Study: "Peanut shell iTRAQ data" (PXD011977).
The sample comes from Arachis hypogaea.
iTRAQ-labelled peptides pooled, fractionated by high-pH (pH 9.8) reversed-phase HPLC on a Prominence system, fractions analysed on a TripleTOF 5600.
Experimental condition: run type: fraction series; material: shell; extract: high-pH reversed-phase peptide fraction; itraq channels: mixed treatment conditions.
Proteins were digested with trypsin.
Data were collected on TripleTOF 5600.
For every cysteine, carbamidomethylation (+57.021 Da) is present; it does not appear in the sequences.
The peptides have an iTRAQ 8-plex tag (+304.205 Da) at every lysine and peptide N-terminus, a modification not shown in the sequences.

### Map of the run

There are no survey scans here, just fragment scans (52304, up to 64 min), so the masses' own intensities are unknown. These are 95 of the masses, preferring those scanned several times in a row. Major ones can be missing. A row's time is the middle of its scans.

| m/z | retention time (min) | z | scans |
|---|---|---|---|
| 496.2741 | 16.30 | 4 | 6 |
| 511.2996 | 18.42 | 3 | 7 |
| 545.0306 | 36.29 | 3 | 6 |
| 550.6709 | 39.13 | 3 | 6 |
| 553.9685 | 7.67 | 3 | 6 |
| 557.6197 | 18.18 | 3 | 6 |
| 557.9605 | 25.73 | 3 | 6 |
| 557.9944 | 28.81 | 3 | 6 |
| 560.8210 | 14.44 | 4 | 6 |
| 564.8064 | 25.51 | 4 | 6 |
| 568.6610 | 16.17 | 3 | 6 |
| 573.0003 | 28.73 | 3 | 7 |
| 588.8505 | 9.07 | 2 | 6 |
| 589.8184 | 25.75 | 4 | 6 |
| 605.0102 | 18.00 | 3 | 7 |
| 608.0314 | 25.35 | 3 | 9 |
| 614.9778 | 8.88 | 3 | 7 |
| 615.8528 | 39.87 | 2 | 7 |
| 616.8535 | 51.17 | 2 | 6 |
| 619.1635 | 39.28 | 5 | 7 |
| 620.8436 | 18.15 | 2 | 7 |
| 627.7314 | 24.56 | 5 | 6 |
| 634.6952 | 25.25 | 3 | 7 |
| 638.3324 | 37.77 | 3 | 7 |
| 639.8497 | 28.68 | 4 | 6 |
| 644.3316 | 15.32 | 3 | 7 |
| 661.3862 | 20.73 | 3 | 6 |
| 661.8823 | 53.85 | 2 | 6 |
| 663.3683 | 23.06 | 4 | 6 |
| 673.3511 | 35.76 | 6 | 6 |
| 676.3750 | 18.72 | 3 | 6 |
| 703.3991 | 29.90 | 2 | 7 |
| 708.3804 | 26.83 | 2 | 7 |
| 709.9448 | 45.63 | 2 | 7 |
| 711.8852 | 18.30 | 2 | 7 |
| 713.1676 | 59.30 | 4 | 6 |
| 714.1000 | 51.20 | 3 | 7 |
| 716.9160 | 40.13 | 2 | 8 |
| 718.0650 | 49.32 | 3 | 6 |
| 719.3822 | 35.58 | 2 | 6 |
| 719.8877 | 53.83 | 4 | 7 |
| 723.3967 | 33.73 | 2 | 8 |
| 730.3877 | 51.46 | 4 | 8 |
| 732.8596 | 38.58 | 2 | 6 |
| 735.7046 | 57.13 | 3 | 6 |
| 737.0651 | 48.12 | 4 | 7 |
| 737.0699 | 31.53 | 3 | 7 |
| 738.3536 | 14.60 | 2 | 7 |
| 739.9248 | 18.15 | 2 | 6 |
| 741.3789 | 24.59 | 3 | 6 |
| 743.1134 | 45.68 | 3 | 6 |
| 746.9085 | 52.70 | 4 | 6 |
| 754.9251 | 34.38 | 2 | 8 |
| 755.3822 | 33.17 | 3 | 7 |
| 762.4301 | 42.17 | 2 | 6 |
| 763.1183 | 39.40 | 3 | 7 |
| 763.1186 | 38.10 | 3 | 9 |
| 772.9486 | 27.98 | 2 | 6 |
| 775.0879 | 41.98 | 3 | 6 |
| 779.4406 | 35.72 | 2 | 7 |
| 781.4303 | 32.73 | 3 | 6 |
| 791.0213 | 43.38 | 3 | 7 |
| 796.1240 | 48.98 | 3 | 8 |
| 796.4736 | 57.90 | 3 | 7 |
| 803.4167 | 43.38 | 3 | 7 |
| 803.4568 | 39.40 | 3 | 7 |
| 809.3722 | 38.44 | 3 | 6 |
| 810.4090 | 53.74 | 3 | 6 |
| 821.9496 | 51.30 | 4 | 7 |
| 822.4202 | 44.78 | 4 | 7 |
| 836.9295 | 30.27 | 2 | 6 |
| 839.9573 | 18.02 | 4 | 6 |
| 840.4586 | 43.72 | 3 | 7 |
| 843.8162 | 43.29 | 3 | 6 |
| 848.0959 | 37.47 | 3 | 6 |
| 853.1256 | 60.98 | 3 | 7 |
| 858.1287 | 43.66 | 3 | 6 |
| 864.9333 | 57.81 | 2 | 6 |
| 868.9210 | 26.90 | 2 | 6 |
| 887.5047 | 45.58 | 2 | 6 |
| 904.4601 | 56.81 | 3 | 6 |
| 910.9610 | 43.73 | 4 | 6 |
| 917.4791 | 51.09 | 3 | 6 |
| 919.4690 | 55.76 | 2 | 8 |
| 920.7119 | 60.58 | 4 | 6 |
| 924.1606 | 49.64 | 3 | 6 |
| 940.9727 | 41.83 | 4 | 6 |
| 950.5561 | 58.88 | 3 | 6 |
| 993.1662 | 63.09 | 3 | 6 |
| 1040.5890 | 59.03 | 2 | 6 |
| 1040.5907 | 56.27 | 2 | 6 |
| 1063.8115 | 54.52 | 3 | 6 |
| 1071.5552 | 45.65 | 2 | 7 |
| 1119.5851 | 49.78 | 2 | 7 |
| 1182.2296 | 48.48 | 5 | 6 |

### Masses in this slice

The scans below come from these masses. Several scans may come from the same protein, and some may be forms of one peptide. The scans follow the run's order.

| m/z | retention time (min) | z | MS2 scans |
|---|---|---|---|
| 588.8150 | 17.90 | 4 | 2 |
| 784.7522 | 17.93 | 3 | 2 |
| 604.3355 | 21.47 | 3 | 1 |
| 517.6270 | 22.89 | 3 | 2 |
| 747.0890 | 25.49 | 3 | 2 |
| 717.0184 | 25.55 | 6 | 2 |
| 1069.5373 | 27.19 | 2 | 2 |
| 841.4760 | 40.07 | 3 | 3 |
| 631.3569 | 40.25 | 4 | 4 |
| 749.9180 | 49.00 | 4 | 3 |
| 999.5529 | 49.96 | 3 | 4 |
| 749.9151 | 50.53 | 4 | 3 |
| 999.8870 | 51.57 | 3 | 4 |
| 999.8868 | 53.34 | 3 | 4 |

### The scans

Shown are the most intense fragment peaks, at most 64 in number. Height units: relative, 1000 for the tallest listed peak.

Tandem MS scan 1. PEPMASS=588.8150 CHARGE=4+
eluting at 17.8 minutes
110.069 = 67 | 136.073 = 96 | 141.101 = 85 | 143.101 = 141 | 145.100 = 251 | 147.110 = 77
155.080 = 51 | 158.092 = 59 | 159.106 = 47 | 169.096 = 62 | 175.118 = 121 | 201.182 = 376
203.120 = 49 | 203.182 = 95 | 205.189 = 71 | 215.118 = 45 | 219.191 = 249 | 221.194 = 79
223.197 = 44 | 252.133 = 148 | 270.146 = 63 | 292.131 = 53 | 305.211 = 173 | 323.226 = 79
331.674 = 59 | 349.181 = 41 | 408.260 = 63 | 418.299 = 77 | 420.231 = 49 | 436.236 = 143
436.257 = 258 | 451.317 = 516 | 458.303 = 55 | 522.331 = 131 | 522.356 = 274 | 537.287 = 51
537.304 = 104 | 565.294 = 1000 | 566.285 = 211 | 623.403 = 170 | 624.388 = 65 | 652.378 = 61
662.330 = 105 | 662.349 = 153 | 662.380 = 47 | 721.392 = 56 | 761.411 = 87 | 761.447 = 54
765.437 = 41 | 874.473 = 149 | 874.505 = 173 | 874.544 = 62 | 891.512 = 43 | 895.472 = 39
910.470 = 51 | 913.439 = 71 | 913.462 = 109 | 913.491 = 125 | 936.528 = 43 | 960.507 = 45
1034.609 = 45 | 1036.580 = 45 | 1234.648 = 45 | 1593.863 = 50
Proposed peptides:
* MEPPPGPATSFGANATAK, 99%
Explained peaks: 565.294 b2, 451.317 y1, 522.356 y2, 436.257 b1, 305.211 intact tag, 623.403 y3, 662.349 b3, 252.133 internal PPG, 913.462 b6, 537.304 a2, 408.260 a1, 270.146 internal PAT, 292.131 internal SFG, 1593.863 y14, 936.528 y7, 895.472 b6-H2O

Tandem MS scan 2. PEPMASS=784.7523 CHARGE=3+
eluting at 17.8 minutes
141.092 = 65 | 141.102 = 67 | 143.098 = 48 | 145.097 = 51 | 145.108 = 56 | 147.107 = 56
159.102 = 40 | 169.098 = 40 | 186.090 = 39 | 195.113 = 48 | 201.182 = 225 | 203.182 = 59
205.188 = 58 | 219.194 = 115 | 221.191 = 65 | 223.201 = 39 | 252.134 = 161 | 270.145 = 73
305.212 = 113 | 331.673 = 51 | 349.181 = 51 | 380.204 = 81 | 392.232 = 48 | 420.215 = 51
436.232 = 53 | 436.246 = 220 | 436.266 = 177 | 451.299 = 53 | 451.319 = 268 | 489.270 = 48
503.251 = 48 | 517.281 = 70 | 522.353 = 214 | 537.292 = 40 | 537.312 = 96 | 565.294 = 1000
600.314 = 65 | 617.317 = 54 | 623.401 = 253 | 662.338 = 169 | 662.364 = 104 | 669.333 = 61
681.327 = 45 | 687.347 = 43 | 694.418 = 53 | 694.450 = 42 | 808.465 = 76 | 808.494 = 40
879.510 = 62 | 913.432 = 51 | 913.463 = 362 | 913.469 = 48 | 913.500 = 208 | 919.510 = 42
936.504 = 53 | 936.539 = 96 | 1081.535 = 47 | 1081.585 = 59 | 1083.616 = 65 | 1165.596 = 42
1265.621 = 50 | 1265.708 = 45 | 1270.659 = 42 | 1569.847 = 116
The same neutral mass as scan 1, in a different charge state and at about the same time. Shared peaks include scan 1's b1, b2, b3, b6, y1, y2, y3 and y7.
Proposed peptides:
* MEPPPGPATSFGANATAK, 99%
Explained peaks: 565.294 b2, 451.319 y1, 623.401 y3, 436.246 b1, 522.353 y2, 662.338 b3, 252.134 internal PPG, 305.212 intact tag, 936.539 y7, 270.145 internal PAT, 141.102 internal PA-CO, 1083.616 y8, 879.510 y6, 1081.585 b8, 195.113 internal PP, 913.469 b6, 694.450 y4, 919.510 y7-NH3, 169.098 internal PA, 537.292 a2, 808.494 y5

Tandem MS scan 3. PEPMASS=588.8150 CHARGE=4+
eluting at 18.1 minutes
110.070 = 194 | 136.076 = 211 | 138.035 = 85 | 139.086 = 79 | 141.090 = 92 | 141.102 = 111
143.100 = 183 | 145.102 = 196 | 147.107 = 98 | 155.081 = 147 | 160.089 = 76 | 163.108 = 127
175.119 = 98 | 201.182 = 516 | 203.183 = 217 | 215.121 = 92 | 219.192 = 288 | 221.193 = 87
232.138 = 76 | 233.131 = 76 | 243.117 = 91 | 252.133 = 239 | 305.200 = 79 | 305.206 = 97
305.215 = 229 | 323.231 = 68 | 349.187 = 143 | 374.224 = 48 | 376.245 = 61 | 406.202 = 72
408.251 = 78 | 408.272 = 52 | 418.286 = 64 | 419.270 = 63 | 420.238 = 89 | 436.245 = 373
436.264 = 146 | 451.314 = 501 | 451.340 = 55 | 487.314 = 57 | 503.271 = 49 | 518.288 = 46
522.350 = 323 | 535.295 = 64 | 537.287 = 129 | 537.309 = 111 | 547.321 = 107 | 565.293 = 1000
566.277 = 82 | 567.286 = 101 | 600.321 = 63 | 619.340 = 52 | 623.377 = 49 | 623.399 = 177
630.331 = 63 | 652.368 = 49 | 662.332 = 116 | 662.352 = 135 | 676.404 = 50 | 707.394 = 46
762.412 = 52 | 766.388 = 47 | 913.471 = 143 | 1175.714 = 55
Same precursor as scan 1 and at about the same time. Shared peaks include scan 1's b2, b3, b6, y1, y2 and y3.
Proposed peptides:
* MEPPPGPATSFGANATAK, 90%
Explained peaks: 565.293 b2, 451.314 y1, 436.245 b1, 522.350 y2, 252.133 internal PPG, 623.399 y3, 913.471 b6, 349.187 internal PPPG, 662.352 b3, 408.251 a1

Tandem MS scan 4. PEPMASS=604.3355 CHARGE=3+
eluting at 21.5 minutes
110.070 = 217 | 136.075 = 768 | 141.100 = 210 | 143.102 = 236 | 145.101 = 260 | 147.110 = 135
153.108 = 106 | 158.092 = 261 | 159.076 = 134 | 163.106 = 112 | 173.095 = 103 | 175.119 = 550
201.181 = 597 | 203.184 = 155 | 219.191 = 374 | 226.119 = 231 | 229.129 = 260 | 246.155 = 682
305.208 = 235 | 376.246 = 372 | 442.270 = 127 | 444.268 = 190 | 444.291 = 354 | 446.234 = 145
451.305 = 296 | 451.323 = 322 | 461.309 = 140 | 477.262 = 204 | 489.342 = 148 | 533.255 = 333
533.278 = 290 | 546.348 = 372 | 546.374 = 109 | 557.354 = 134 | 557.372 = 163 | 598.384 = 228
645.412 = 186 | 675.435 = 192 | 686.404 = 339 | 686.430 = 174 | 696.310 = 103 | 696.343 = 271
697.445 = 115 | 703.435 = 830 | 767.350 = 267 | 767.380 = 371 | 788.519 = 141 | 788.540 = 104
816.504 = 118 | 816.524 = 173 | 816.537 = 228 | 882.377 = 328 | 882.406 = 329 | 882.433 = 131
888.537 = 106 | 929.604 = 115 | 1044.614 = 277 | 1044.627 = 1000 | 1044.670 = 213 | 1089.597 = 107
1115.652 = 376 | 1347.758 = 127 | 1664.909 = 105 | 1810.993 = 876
Proposed peptides:
* RLELIDAYSAEAR, 99%
Explained peaks: 1044.627 b6, 1810.993 parent, 703.435 b3, 136.075 imm. Y, 246.155 y2, 175.119 y1, 1115.652 b7, 767.380 y7, 686.404 b3-NH3, 882.406 y8, 533.278 y5, 696.343 y6, 158.092 y1-NH3, 229.129 y2-NH3, 675.435 a3, 816.524 b4, 557.372 b2-NH3, 446.234 y4, 461.309 b1, 159.076 internal SA, 1347.758 b9-H2O, 929.604 b5

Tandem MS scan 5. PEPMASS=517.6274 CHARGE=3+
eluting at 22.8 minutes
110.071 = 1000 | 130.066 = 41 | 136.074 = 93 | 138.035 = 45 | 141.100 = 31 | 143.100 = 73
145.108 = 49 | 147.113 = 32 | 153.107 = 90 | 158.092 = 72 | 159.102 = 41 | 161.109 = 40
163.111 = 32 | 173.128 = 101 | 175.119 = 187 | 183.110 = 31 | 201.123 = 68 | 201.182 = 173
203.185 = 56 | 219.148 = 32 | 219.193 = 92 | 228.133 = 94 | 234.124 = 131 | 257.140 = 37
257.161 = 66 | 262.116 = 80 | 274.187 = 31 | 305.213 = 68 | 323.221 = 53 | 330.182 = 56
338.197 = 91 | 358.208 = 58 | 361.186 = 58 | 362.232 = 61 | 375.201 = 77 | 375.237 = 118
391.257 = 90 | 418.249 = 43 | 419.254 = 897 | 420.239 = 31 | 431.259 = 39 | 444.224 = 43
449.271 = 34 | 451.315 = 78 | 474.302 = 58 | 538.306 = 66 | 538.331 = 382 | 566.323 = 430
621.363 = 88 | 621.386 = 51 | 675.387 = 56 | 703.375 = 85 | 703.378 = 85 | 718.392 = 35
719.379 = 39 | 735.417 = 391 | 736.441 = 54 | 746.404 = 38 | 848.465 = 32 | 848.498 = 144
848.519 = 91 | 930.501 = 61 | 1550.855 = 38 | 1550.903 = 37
Proposed peptides:
* NFHINFVTVR, 99%
Explained peaks: 110.071 imm. H, 419.254 b1, 566.323 b2, 735.417 y6, 538.331 a2, 175.119 y1, 848.498 y7, 234.124 internal NF-CO, 375.237 y3, 173.128 internal VT-CO, 228.133 internal IN, 391.257 a1, 621.363 y5, 703.378 b3, 262.116 internal NF, 375.201 internal INF, 158.092 y1-NH3, 305.213 intact tag, 201.123 internal VT, 257.161 y2-NH3, 930.501 b5, 361.186 internal NFV, 358.208 y3-NH3, 474.302 y4, 675.387 a3, 718.392 y6-NH3, 274.187 y2

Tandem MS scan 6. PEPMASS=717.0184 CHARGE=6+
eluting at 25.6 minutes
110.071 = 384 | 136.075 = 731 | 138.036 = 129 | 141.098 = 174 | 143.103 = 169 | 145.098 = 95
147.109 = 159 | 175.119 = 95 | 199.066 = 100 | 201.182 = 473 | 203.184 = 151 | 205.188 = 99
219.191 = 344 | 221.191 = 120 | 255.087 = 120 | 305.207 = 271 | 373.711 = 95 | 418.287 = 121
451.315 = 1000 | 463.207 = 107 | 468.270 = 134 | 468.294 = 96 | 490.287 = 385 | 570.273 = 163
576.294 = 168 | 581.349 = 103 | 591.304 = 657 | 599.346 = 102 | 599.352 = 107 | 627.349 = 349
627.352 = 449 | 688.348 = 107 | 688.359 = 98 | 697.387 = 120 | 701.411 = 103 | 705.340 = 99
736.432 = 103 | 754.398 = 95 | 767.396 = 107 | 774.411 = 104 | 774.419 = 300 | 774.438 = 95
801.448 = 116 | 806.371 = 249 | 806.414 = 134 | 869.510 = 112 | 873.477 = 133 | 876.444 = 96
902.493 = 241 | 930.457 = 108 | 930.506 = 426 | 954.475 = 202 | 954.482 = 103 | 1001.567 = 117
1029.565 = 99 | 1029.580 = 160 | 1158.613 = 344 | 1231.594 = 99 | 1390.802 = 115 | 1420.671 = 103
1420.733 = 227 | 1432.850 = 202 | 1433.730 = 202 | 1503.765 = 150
Proposed peptides:
* GAGHFVGVEFDTYSNSEYNDPPTHHVGIDVNSVK, 90%
Explained peaks: 451.315 y1, 136.075 imm. Y, 627.352 b4, 930.506 b7, 490.287 b3, 110.071 imm. H, 1158.613 b9, 774.419 b5, 902.493 y14++, 1420.733 b11, 570.273 internal PPTHH, 1029.580 b8, 1503.765 b12-H2O, 873.477 b6, 599.352 a4

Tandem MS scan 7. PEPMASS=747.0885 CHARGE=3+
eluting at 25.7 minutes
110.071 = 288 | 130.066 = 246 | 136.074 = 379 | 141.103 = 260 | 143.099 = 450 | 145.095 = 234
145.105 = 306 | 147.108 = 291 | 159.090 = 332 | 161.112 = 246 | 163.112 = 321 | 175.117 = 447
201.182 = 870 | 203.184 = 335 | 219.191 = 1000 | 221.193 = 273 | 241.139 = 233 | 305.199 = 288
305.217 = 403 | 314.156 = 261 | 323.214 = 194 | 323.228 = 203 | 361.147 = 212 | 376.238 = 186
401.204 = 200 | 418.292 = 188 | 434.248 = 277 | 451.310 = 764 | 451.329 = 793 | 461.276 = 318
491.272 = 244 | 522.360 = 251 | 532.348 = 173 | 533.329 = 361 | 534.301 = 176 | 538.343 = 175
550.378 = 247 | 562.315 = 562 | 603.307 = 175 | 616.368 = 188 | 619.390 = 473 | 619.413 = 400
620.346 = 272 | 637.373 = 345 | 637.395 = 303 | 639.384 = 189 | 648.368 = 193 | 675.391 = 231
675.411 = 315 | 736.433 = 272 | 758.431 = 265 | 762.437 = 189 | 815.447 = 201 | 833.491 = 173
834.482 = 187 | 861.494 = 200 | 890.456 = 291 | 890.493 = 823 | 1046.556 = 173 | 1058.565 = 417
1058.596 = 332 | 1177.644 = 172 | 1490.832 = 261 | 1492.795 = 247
Proposed peptides:
* EGAITGGPAFVQAVGEK, 99%
Explained peaks: 890.493 b7, 451.310 y1, 562.315 b3, 1058.565 b9, 637.373 y3, 434.248 b1, 620.346 y3-NH3, 736.433 y4, 758.431 b5-H2O, 491.272 b2, 675.391 b4, 815.447 b6-H2O

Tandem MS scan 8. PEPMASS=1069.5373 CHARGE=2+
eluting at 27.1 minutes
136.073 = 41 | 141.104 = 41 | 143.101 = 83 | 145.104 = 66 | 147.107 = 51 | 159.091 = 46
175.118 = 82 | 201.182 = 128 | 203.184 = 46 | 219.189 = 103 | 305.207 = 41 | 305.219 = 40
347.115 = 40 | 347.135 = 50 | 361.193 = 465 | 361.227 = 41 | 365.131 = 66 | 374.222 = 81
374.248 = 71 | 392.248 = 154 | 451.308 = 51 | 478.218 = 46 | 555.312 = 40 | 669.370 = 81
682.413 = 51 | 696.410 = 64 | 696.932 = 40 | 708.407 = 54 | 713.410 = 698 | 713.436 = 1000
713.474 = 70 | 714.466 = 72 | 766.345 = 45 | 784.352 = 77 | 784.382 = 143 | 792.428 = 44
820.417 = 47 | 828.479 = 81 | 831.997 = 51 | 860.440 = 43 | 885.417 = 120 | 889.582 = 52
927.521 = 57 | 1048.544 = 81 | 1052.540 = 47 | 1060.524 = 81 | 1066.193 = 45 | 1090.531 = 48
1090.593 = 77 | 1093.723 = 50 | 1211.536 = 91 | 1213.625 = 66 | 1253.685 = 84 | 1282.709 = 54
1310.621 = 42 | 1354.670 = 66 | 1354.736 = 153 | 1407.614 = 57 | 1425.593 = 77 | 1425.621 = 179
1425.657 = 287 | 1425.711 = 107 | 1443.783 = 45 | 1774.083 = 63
Proposed peptides:
* SYNDTYYVDPQTVLR, 99%
Explained peaks: 713.436 y6, 1425.657 b9, 392.248 b1, 784.382 b4, 885.417 b5, 1211.536 b7, 175.118 y1, 1060.524 parent-H2O++, 1090.593 y9, 696.410 y6-NH3, 1407.614 b9-H2O, 927.521 y8, 1310.621 b8, 136.073 imm. Y, 555.312 b2

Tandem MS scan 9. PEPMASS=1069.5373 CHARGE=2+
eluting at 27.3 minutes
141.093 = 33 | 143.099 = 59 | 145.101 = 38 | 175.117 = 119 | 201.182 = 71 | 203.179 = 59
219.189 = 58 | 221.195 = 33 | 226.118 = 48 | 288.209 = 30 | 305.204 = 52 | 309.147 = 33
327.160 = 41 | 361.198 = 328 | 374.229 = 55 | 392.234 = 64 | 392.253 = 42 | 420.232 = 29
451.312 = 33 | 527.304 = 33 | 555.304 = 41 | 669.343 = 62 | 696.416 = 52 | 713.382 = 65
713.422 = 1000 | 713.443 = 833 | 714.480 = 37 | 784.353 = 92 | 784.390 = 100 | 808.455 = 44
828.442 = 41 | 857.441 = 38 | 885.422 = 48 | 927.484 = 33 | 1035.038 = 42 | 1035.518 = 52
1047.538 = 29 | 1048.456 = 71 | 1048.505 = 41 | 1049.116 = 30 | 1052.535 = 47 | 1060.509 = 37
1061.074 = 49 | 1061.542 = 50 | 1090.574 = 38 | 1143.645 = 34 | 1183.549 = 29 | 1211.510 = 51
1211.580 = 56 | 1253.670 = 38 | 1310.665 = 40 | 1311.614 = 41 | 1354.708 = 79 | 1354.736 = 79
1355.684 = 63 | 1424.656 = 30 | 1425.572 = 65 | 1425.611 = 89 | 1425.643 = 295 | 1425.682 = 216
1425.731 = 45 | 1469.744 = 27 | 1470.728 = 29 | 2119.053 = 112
Same precursor as scan 8 and at about the same time. Shared peaks include scan 8's b2, b4, b5, b9, y1, y6 and y9.
Proposed peptides:
* SYNDTYYVDPQTVLR, 99%
Explained peaks: 713.422 y6, 1425.643 b9, 175.117 y1, 784.390 b4, 1354.708 y11, 669.343 b3, 696.416 y6-NH3, 885.422 b5, 828.442 y7, 555.304 b2, 1048.505 b6, 1090.574 y9, 1253.670 y10, 527.304 a2, 1469.744 y12

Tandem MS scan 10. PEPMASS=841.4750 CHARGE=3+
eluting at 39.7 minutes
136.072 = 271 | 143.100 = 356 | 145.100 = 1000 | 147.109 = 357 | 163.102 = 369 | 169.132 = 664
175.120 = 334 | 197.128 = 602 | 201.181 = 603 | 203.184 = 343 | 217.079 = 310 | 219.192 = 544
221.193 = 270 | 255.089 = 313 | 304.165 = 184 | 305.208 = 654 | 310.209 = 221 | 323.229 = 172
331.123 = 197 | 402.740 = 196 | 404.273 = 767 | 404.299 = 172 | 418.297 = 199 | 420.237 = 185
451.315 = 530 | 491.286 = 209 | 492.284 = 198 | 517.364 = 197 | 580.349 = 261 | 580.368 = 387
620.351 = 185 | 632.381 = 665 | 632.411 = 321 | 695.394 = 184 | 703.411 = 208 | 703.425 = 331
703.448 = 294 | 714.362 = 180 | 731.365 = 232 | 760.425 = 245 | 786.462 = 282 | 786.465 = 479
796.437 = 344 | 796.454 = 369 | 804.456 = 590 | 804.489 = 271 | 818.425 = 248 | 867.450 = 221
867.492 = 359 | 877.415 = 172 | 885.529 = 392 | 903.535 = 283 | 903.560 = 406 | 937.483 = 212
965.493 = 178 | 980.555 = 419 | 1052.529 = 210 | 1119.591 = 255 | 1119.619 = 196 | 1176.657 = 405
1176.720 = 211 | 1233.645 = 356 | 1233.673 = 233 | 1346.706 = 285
Proposed peptides:
* VLDATVSENLPVLATDEK, 99%
Explained peaks: 632.381 b3, 451.315 y1, 786.465 b5-H2O, 980.555 y6, 1176.657 y8, 885.529 b6-H2O, 580.368 y2, 796.437 y4, 703.425 b4, 903.535 b6, 804.489 b5, 1233.673 b9, 310.209 internal LPV, 331.123 internal SEN, 517.364 b2, 1119.619 b8, 695.394 y3

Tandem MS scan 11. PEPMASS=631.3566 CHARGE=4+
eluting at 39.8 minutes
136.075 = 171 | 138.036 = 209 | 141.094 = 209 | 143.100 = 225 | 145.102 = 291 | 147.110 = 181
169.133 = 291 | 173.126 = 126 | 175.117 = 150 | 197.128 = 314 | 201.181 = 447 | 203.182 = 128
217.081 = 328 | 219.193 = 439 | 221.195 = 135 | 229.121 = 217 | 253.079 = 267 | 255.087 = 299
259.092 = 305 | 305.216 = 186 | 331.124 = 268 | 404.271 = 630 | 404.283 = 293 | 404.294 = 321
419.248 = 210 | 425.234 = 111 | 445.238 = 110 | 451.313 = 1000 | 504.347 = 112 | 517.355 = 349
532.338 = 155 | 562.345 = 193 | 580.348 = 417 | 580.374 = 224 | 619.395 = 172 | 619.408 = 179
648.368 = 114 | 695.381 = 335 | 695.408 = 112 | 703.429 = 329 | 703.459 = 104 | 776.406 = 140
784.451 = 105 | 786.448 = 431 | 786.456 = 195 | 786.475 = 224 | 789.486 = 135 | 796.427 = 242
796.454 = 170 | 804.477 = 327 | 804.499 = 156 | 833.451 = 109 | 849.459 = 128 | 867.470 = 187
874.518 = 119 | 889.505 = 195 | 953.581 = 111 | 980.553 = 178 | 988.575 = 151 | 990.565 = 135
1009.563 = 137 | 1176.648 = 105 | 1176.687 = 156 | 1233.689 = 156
Same neutral mass as scan 10, in a different charge state and at about the same time. The peaks in common include that scan's b4, b5, y1, y3, y4 and y6.
Proposed peptides:
* VLDATVSENLPVLATDEK, 99%
Explained peaks: 451.313 y1, 695.381 y3, 703.429 b4, 804.477 b5, 404.283 b1, 331.124 internal SEN, 796.427 y4, 786.475 b5-H2O, 562.345 y2-H2O, 867.470 y5, 980.553 y6, 1176.687 y8, 990.565 b7, 849.459 y5-H2O, 425.234 y5-H2O++

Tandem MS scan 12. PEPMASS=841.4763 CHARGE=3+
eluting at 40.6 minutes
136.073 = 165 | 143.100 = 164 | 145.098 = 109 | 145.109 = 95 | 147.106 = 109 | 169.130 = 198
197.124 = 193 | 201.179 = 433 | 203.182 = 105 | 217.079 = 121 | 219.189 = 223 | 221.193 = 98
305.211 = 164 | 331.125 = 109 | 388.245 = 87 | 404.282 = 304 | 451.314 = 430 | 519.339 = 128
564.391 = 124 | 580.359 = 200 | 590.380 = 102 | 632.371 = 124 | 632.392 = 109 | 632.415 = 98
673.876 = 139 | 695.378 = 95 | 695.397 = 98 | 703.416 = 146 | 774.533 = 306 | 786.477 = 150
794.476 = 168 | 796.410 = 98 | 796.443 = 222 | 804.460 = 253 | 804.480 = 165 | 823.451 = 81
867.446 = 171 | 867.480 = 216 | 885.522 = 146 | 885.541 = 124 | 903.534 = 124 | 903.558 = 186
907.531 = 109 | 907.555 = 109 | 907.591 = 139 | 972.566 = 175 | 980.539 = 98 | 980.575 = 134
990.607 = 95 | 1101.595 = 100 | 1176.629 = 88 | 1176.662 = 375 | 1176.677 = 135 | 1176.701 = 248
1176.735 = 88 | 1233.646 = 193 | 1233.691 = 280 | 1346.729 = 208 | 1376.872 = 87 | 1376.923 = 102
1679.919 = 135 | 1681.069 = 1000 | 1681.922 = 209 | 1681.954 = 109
Same precursor as scan 10. Recurring here: that scan's b6, b9, y1, y2, y3, y4, y6 and y8.
Proposed peptides:
* VLDATVSENLPVLATDEK, 99%
Explained peaks: 451.314 y1, 404.282 b1, 796.443 y4, 867.480 y5, 1346.729 b10, 580.359 y2, 1233.646 b9, 972.566 b7-H2O, 804.480 b5, 305.211 intact tag, 786.477 b5-H2O, 703.416 b4, 1176.677 y8, 903.534 b6, 885.541 b6-H2O, 632.392 b3, 331.125 internal SEN, 1101.595 b8-H2O, 980.539 y6, 695.397 y3
Likely also present: TLAFGIPIIK (2+), giving 590.380 b3, 774.533 y4, 794.476 b5, 907.555 b6

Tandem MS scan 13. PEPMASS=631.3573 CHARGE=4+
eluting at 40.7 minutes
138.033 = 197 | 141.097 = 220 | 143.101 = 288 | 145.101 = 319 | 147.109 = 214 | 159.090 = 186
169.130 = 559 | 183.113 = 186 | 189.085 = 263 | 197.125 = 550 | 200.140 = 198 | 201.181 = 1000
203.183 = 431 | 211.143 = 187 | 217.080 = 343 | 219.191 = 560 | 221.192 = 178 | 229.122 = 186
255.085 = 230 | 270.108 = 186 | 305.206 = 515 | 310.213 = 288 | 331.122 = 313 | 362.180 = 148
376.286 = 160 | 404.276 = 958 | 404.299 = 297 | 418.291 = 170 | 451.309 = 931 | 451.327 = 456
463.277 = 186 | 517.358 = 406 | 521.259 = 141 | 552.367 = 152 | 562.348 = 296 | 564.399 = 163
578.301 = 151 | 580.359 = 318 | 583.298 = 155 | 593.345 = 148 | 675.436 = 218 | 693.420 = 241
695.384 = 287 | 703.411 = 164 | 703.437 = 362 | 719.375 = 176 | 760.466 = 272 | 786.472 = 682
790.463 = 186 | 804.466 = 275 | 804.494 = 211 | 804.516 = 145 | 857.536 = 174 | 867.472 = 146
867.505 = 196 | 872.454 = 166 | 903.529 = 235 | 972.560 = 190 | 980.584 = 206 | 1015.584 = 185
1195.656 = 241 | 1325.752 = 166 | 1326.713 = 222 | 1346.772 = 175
Same precursor as scan 11. Recurring here: scan 11's b1, b4, b5, y1, y3 and y5.
Proposed peptides:
* VLDATVSENLPVLATDEK, 99%
Explained peaks: 404.276 b1, 451.309 y1, 786.472 b5-H2O, 517.358 b2, 703.437 b4, 580.359 y2, 331.122 internal SEN, 562.348 y2-H2O, 310.213 internal LPV, 695.384 y3, 804.466 b5, 903.529 b6, 972.560 b7-H2O, 1346.772 b10, 376.286 a1, 867.472 y5

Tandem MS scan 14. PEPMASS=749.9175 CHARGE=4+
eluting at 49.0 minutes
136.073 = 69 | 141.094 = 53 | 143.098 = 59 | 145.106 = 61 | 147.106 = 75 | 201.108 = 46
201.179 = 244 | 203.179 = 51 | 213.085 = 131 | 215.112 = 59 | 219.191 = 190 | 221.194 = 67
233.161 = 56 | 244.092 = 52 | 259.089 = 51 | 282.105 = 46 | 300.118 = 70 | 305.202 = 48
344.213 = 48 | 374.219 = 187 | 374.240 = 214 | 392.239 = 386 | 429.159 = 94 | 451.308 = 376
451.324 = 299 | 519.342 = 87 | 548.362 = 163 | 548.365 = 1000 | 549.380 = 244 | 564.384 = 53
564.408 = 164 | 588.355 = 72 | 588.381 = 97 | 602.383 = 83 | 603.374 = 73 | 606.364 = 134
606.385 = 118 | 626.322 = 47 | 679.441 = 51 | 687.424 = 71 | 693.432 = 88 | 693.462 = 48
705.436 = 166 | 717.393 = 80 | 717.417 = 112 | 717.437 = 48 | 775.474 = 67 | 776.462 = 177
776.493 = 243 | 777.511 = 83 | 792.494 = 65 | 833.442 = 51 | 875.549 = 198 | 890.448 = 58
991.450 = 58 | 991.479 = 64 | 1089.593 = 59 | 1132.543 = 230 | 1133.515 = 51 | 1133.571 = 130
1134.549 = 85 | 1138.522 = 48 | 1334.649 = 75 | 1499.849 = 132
Proposed peptides:
* TLSVAVTNDNGDITTIADVVELK, 90%
Explained peaks: 451.324 y1, 776.493 b5, 875.549 b6, 705.436 b4, 564.408 y2, 606.385 b3, 693.432 y3, 519.342 b2, 588.355 b3-H2O, 687.424 b4-H2O, 775.474 y4-NH3

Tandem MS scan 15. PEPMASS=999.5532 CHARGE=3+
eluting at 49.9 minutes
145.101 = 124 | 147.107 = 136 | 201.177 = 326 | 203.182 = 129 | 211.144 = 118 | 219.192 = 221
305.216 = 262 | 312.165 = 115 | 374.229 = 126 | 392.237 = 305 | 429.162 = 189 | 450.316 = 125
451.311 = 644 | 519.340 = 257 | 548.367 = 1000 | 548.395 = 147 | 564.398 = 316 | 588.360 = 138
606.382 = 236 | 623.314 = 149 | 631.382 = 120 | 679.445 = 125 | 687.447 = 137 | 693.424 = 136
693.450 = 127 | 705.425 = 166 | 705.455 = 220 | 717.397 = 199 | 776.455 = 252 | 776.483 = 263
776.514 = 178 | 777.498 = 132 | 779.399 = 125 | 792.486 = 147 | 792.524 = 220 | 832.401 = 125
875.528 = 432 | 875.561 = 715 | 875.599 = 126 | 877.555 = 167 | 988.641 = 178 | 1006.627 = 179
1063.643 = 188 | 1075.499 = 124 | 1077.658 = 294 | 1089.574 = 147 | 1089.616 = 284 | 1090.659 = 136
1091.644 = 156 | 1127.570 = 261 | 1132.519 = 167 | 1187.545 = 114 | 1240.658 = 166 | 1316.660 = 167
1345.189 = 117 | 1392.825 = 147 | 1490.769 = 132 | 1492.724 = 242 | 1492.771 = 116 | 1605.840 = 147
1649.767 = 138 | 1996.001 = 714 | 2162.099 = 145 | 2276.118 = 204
The same neutral mass as scan 14, in a different charge state. The peaks in common include that scan's b2, b3, b5, b6 and y2.
Proposed peptides:
* TLSVAVTNDNGDITTIADVVELK, 99%
Explained peaks: 875.561 b6, 451.311 y1, 564.398 y2, 1077.658 y7, 776.483 b5, 305.216 intact tag, 519.340 b2, 606.382 b3, 705.455 b4, 792.524 y4, 1006.627 y6, 1392.825 y10, 588.360 b3-H2O, 687.447 b4-H2O, 1090.659 b8, 693.450 y3

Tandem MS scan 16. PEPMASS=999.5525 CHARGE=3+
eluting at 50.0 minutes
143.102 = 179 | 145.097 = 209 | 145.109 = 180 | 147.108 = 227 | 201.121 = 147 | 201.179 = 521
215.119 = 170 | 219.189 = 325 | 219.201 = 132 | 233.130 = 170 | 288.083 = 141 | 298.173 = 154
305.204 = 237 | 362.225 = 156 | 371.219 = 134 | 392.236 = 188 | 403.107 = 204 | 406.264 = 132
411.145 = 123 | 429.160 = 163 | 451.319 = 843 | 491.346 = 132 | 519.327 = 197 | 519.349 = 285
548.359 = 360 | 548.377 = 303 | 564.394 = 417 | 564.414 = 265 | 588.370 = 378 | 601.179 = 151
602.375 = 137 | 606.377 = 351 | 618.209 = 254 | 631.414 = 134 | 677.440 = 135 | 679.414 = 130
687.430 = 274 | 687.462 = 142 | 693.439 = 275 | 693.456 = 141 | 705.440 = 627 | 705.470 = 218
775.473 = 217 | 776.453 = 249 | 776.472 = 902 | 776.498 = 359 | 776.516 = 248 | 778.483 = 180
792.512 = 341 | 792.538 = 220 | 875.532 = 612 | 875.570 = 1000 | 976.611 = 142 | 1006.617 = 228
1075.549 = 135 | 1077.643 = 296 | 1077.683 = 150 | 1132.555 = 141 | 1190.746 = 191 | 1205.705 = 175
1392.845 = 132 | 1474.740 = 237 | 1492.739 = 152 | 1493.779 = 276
Same precursor as scan 15 and at about the same time. Shared peaks include scan 15's b5, y1, y2, y3, y4, y6, y7 and y10.
Proposed peptides:
* TLSVAVTNDNGDITTIADVVELK, 99%
Explained peaks: 776.472 b5, 451.319 y1, 705.440 b4, 564.394 y2, 588.370 b3-H2O, 606.377 b3, 792.512 y4, 1077.643 y7, 519.349 b2, 693.439 y3, 687.430 b4-H2O, 1474.740 b12-NH3, 1006.617 y6, 775.473 y4-NH3, 1190.746 y8, 976.611 b7, 406.264 b1, 1392.845 y10, 491.346 a2

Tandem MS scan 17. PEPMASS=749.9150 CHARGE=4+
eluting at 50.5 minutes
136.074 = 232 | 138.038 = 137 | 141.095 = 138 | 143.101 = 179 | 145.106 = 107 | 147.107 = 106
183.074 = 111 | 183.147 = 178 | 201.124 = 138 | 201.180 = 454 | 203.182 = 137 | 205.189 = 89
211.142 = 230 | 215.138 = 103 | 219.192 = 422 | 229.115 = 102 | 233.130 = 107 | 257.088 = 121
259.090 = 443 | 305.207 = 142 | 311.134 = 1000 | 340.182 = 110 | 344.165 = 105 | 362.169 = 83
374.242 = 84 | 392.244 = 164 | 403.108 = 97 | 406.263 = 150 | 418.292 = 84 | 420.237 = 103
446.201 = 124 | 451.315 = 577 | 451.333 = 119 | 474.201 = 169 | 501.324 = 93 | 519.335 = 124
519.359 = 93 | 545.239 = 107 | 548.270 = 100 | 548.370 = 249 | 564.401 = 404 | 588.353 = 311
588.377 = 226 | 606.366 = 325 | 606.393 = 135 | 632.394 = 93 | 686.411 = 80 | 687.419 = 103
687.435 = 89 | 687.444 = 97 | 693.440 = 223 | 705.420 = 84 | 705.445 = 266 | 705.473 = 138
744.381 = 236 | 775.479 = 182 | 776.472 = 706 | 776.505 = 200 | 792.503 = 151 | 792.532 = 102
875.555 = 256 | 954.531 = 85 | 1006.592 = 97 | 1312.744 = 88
The same neutral mass as scan 16, in a different charge state. Shared peaks include that scan's b1, b3, b4, b5, y1, y2, y3 and y4.
Proposed peptides:
* TLSVAVTNDNGDITTIADVVELK, 99%
Explained peaks: 776.472 b5, 451.315 y1, 564.401 y2, 606.366 b3, 705.445 b4, 875.555 b6, 588.377 b3-H2O, 693.440 y3, 775.479 y4-NH3, 792.503 y4, 406.263 b1, 519.335 b2, 1006.592 y6, 501.324 b2-H2O, 687.435 b4-H2O

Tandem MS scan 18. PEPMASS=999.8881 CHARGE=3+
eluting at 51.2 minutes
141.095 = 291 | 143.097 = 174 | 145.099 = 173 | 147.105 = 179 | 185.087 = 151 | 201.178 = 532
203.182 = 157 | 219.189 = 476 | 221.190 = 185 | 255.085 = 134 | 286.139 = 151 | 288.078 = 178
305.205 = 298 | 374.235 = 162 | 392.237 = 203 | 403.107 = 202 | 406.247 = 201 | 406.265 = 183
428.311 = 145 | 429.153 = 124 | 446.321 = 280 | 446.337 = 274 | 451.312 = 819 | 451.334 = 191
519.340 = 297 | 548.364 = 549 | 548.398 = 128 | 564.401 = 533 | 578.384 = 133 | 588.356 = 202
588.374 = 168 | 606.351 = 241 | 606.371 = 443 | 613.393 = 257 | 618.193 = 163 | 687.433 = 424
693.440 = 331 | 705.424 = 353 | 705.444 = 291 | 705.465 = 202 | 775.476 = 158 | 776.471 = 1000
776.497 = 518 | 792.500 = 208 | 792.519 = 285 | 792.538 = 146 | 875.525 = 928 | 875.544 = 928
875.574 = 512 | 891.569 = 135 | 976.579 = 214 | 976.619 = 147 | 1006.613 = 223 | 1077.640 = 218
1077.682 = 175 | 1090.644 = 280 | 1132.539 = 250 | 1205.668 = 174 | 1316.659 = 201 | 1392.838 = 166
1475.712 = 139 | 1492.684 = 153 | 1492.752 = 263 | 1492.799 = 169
Compared with scan 14, this peptide measures about 1.00 Da heavier. Shared peaks include scan 14's b2, b3, b4, b6, y2 and y3.
Proposed peptides:
* TLSVAVTNDN(deam)GDITTIADVVELK, 85%
* TLSVAVTNDNGDITTIADVVELK at M+1, 10%
The extra dalton could be deamidation or an isotope peak.
Explained peaks for the leading candidate: 776.471 b5, 875.544 b6, 451.312 y1, 564.401 y2, 606.371 b3, 687.433 b4-H2O, 693.440 y3, 519.340 b2, 705.444 b4, 792.519 y4, 1090.644 b8, 1492.752 b12, 1006.613 y6, 1077.640 y7, 976.579 b7, 403.107 internal DN(deam)GD, 406.265 b1, 1205.668 b9, 588.374 b3-H2O, 1392.838 y10, 775.476 y4-NH3, 286.139 internal GDI, 1475.712 b12-NH3, 891.569 y5, 578.384 a3

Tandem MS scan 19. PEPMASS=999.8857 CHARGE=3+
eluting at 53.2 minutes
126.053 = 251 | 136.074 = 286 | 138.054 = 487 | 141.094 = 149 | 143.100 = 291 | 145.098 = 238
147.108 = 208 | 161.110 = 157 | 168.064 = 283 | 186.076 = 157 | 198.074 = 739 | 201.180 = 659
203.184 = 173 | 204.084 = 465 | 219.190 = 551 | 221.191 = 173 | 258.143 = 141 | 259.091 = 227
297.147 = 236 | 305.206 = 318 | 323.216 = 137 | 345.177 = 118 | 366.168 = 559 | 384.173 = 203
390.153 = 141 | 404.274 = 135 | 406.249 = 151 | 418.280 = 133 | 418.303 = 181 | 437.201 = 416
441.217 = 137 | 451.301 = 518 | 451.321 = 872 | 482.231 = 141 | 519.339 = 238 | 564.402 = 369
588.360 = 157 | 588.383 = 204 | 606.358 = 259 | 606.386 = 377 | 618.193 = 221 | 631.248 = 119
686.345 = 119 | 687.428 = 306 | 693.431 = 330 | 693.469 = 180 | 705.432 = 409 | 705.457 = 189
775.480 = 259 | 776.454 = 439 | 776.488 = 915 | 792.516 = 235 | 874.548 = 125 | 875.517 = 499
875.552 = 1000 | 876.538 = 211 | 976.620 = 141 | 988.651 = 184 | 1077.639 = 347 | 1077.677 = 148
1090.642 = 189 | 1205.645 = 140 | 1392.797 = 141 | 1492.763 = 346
The same precursor as scan 18, but 2 min later. The peaks in common include that scan's b8, b9, b12, y1, y2, y3, y4 and y7.
Proposed peptides:
* TLSVAVTNDN(deam)GDITTIADVVELK, 90%
Explained peaks: 875.552 b6, 776.488 b5, 451.321 y1, 606.386 b3, 564.402 y2, 1077.639 y7, 1492.763 b12, 693.431 y3, 687.428 b4-H2O, 775.480 y4-NH3, 519.339 b2, 792.516 y4, 705.457 b4, 1090.642 b8, 588.360 b3-H2O, 258.143 internal SVA, 1205.645 b9, 874.548 y5-NH3

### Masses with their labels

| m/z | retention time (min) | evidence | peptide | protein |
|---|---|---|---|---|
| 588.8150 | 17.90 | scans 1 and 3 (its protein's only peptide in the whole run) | MEPPPGPATSFGANATAK | C3H1-type domain-containing protein (A0A445CL62) (rests on one peptide) |
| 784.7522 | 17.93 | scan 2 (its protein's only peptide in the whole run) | MEPPPGPATSFGANATAK | C3H1-type domain-containing protein (A0A445CL62) (rests on one peptide) |
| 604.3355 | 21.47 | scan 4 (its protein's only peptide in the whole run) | RLELIDAYSAEAR | ABC transporter domain-containing protein (A0A445BQQ8) (rests on one peptide) |
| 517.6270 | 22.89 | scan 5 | NFHINFVTVR | UPF0603 protein (A0A444XLM2) |
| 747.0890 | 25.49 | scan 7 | EGAITGGPAFVQAVGEK | UPF0603 protein (A0A444XLM2) |
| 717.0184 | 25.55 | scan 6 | GAGHFVGVEFDTYSNSEYNDPPTHHVGIDVNSVK | Legume lectin domain-containing protein (A0A445BCS4) |
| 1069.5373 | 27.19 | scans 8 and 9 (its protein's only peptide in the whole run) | SYNDTYYVDPQTVLR | phenylalanine--tRNA ligase (A0A444ZLT3) (rests on one peptide) |
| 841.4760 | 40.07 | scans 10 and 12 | VLDATVSENLPVLATDEK | UPF0603 protein (A0A444XLM2) |
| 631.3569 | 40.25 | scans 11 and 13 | VLDATVSENLPVLATDEK | UPF0603 protein (A0A444XLM2) |
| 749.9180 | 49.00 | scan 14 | TLSVAVTNDNGDITTIADVVELK | Legume lectin domain-containing protein (A0A445BCS4) |
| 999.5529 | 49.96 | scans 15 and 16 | TLSVAVTNDNGDITTIADVVELK | Legume lectin domain-containing protein (A0A445BCS4) |
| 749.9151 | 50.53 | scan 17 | TLSVAVTNDNGDITTIADVVELK | Legume lectin domain-containing protein (A0A445BCS4) |
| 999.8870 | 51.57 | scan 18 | TLSVAVTNDN(deam)GDITTIADVVELK | Legume lectin domain-containing protein (A0A445BCS4) |
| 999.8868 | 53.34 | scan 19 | TLSVAVTNDN(deam)GDITTIADVVELK | Legume lectin domain-containing protein (A0A445BCS4) |

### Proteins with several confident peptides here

- Scans 5, 7, 10, 11, 12 and 13: 3 peptides of UPF0603 protein (Ahy_B09g096649, A0A444XLM2). These scans cover residues 133-142 and 182-216 of its 291 residues.
- Scans 6, 14, 15, 16, 17, 18 and 19: 2 peptides of Legume lectin domain-containing protein (Ahy_A09g041436, A0A445BCS4). These scans cover residues 138-171 and 198-220 of its 276 residues.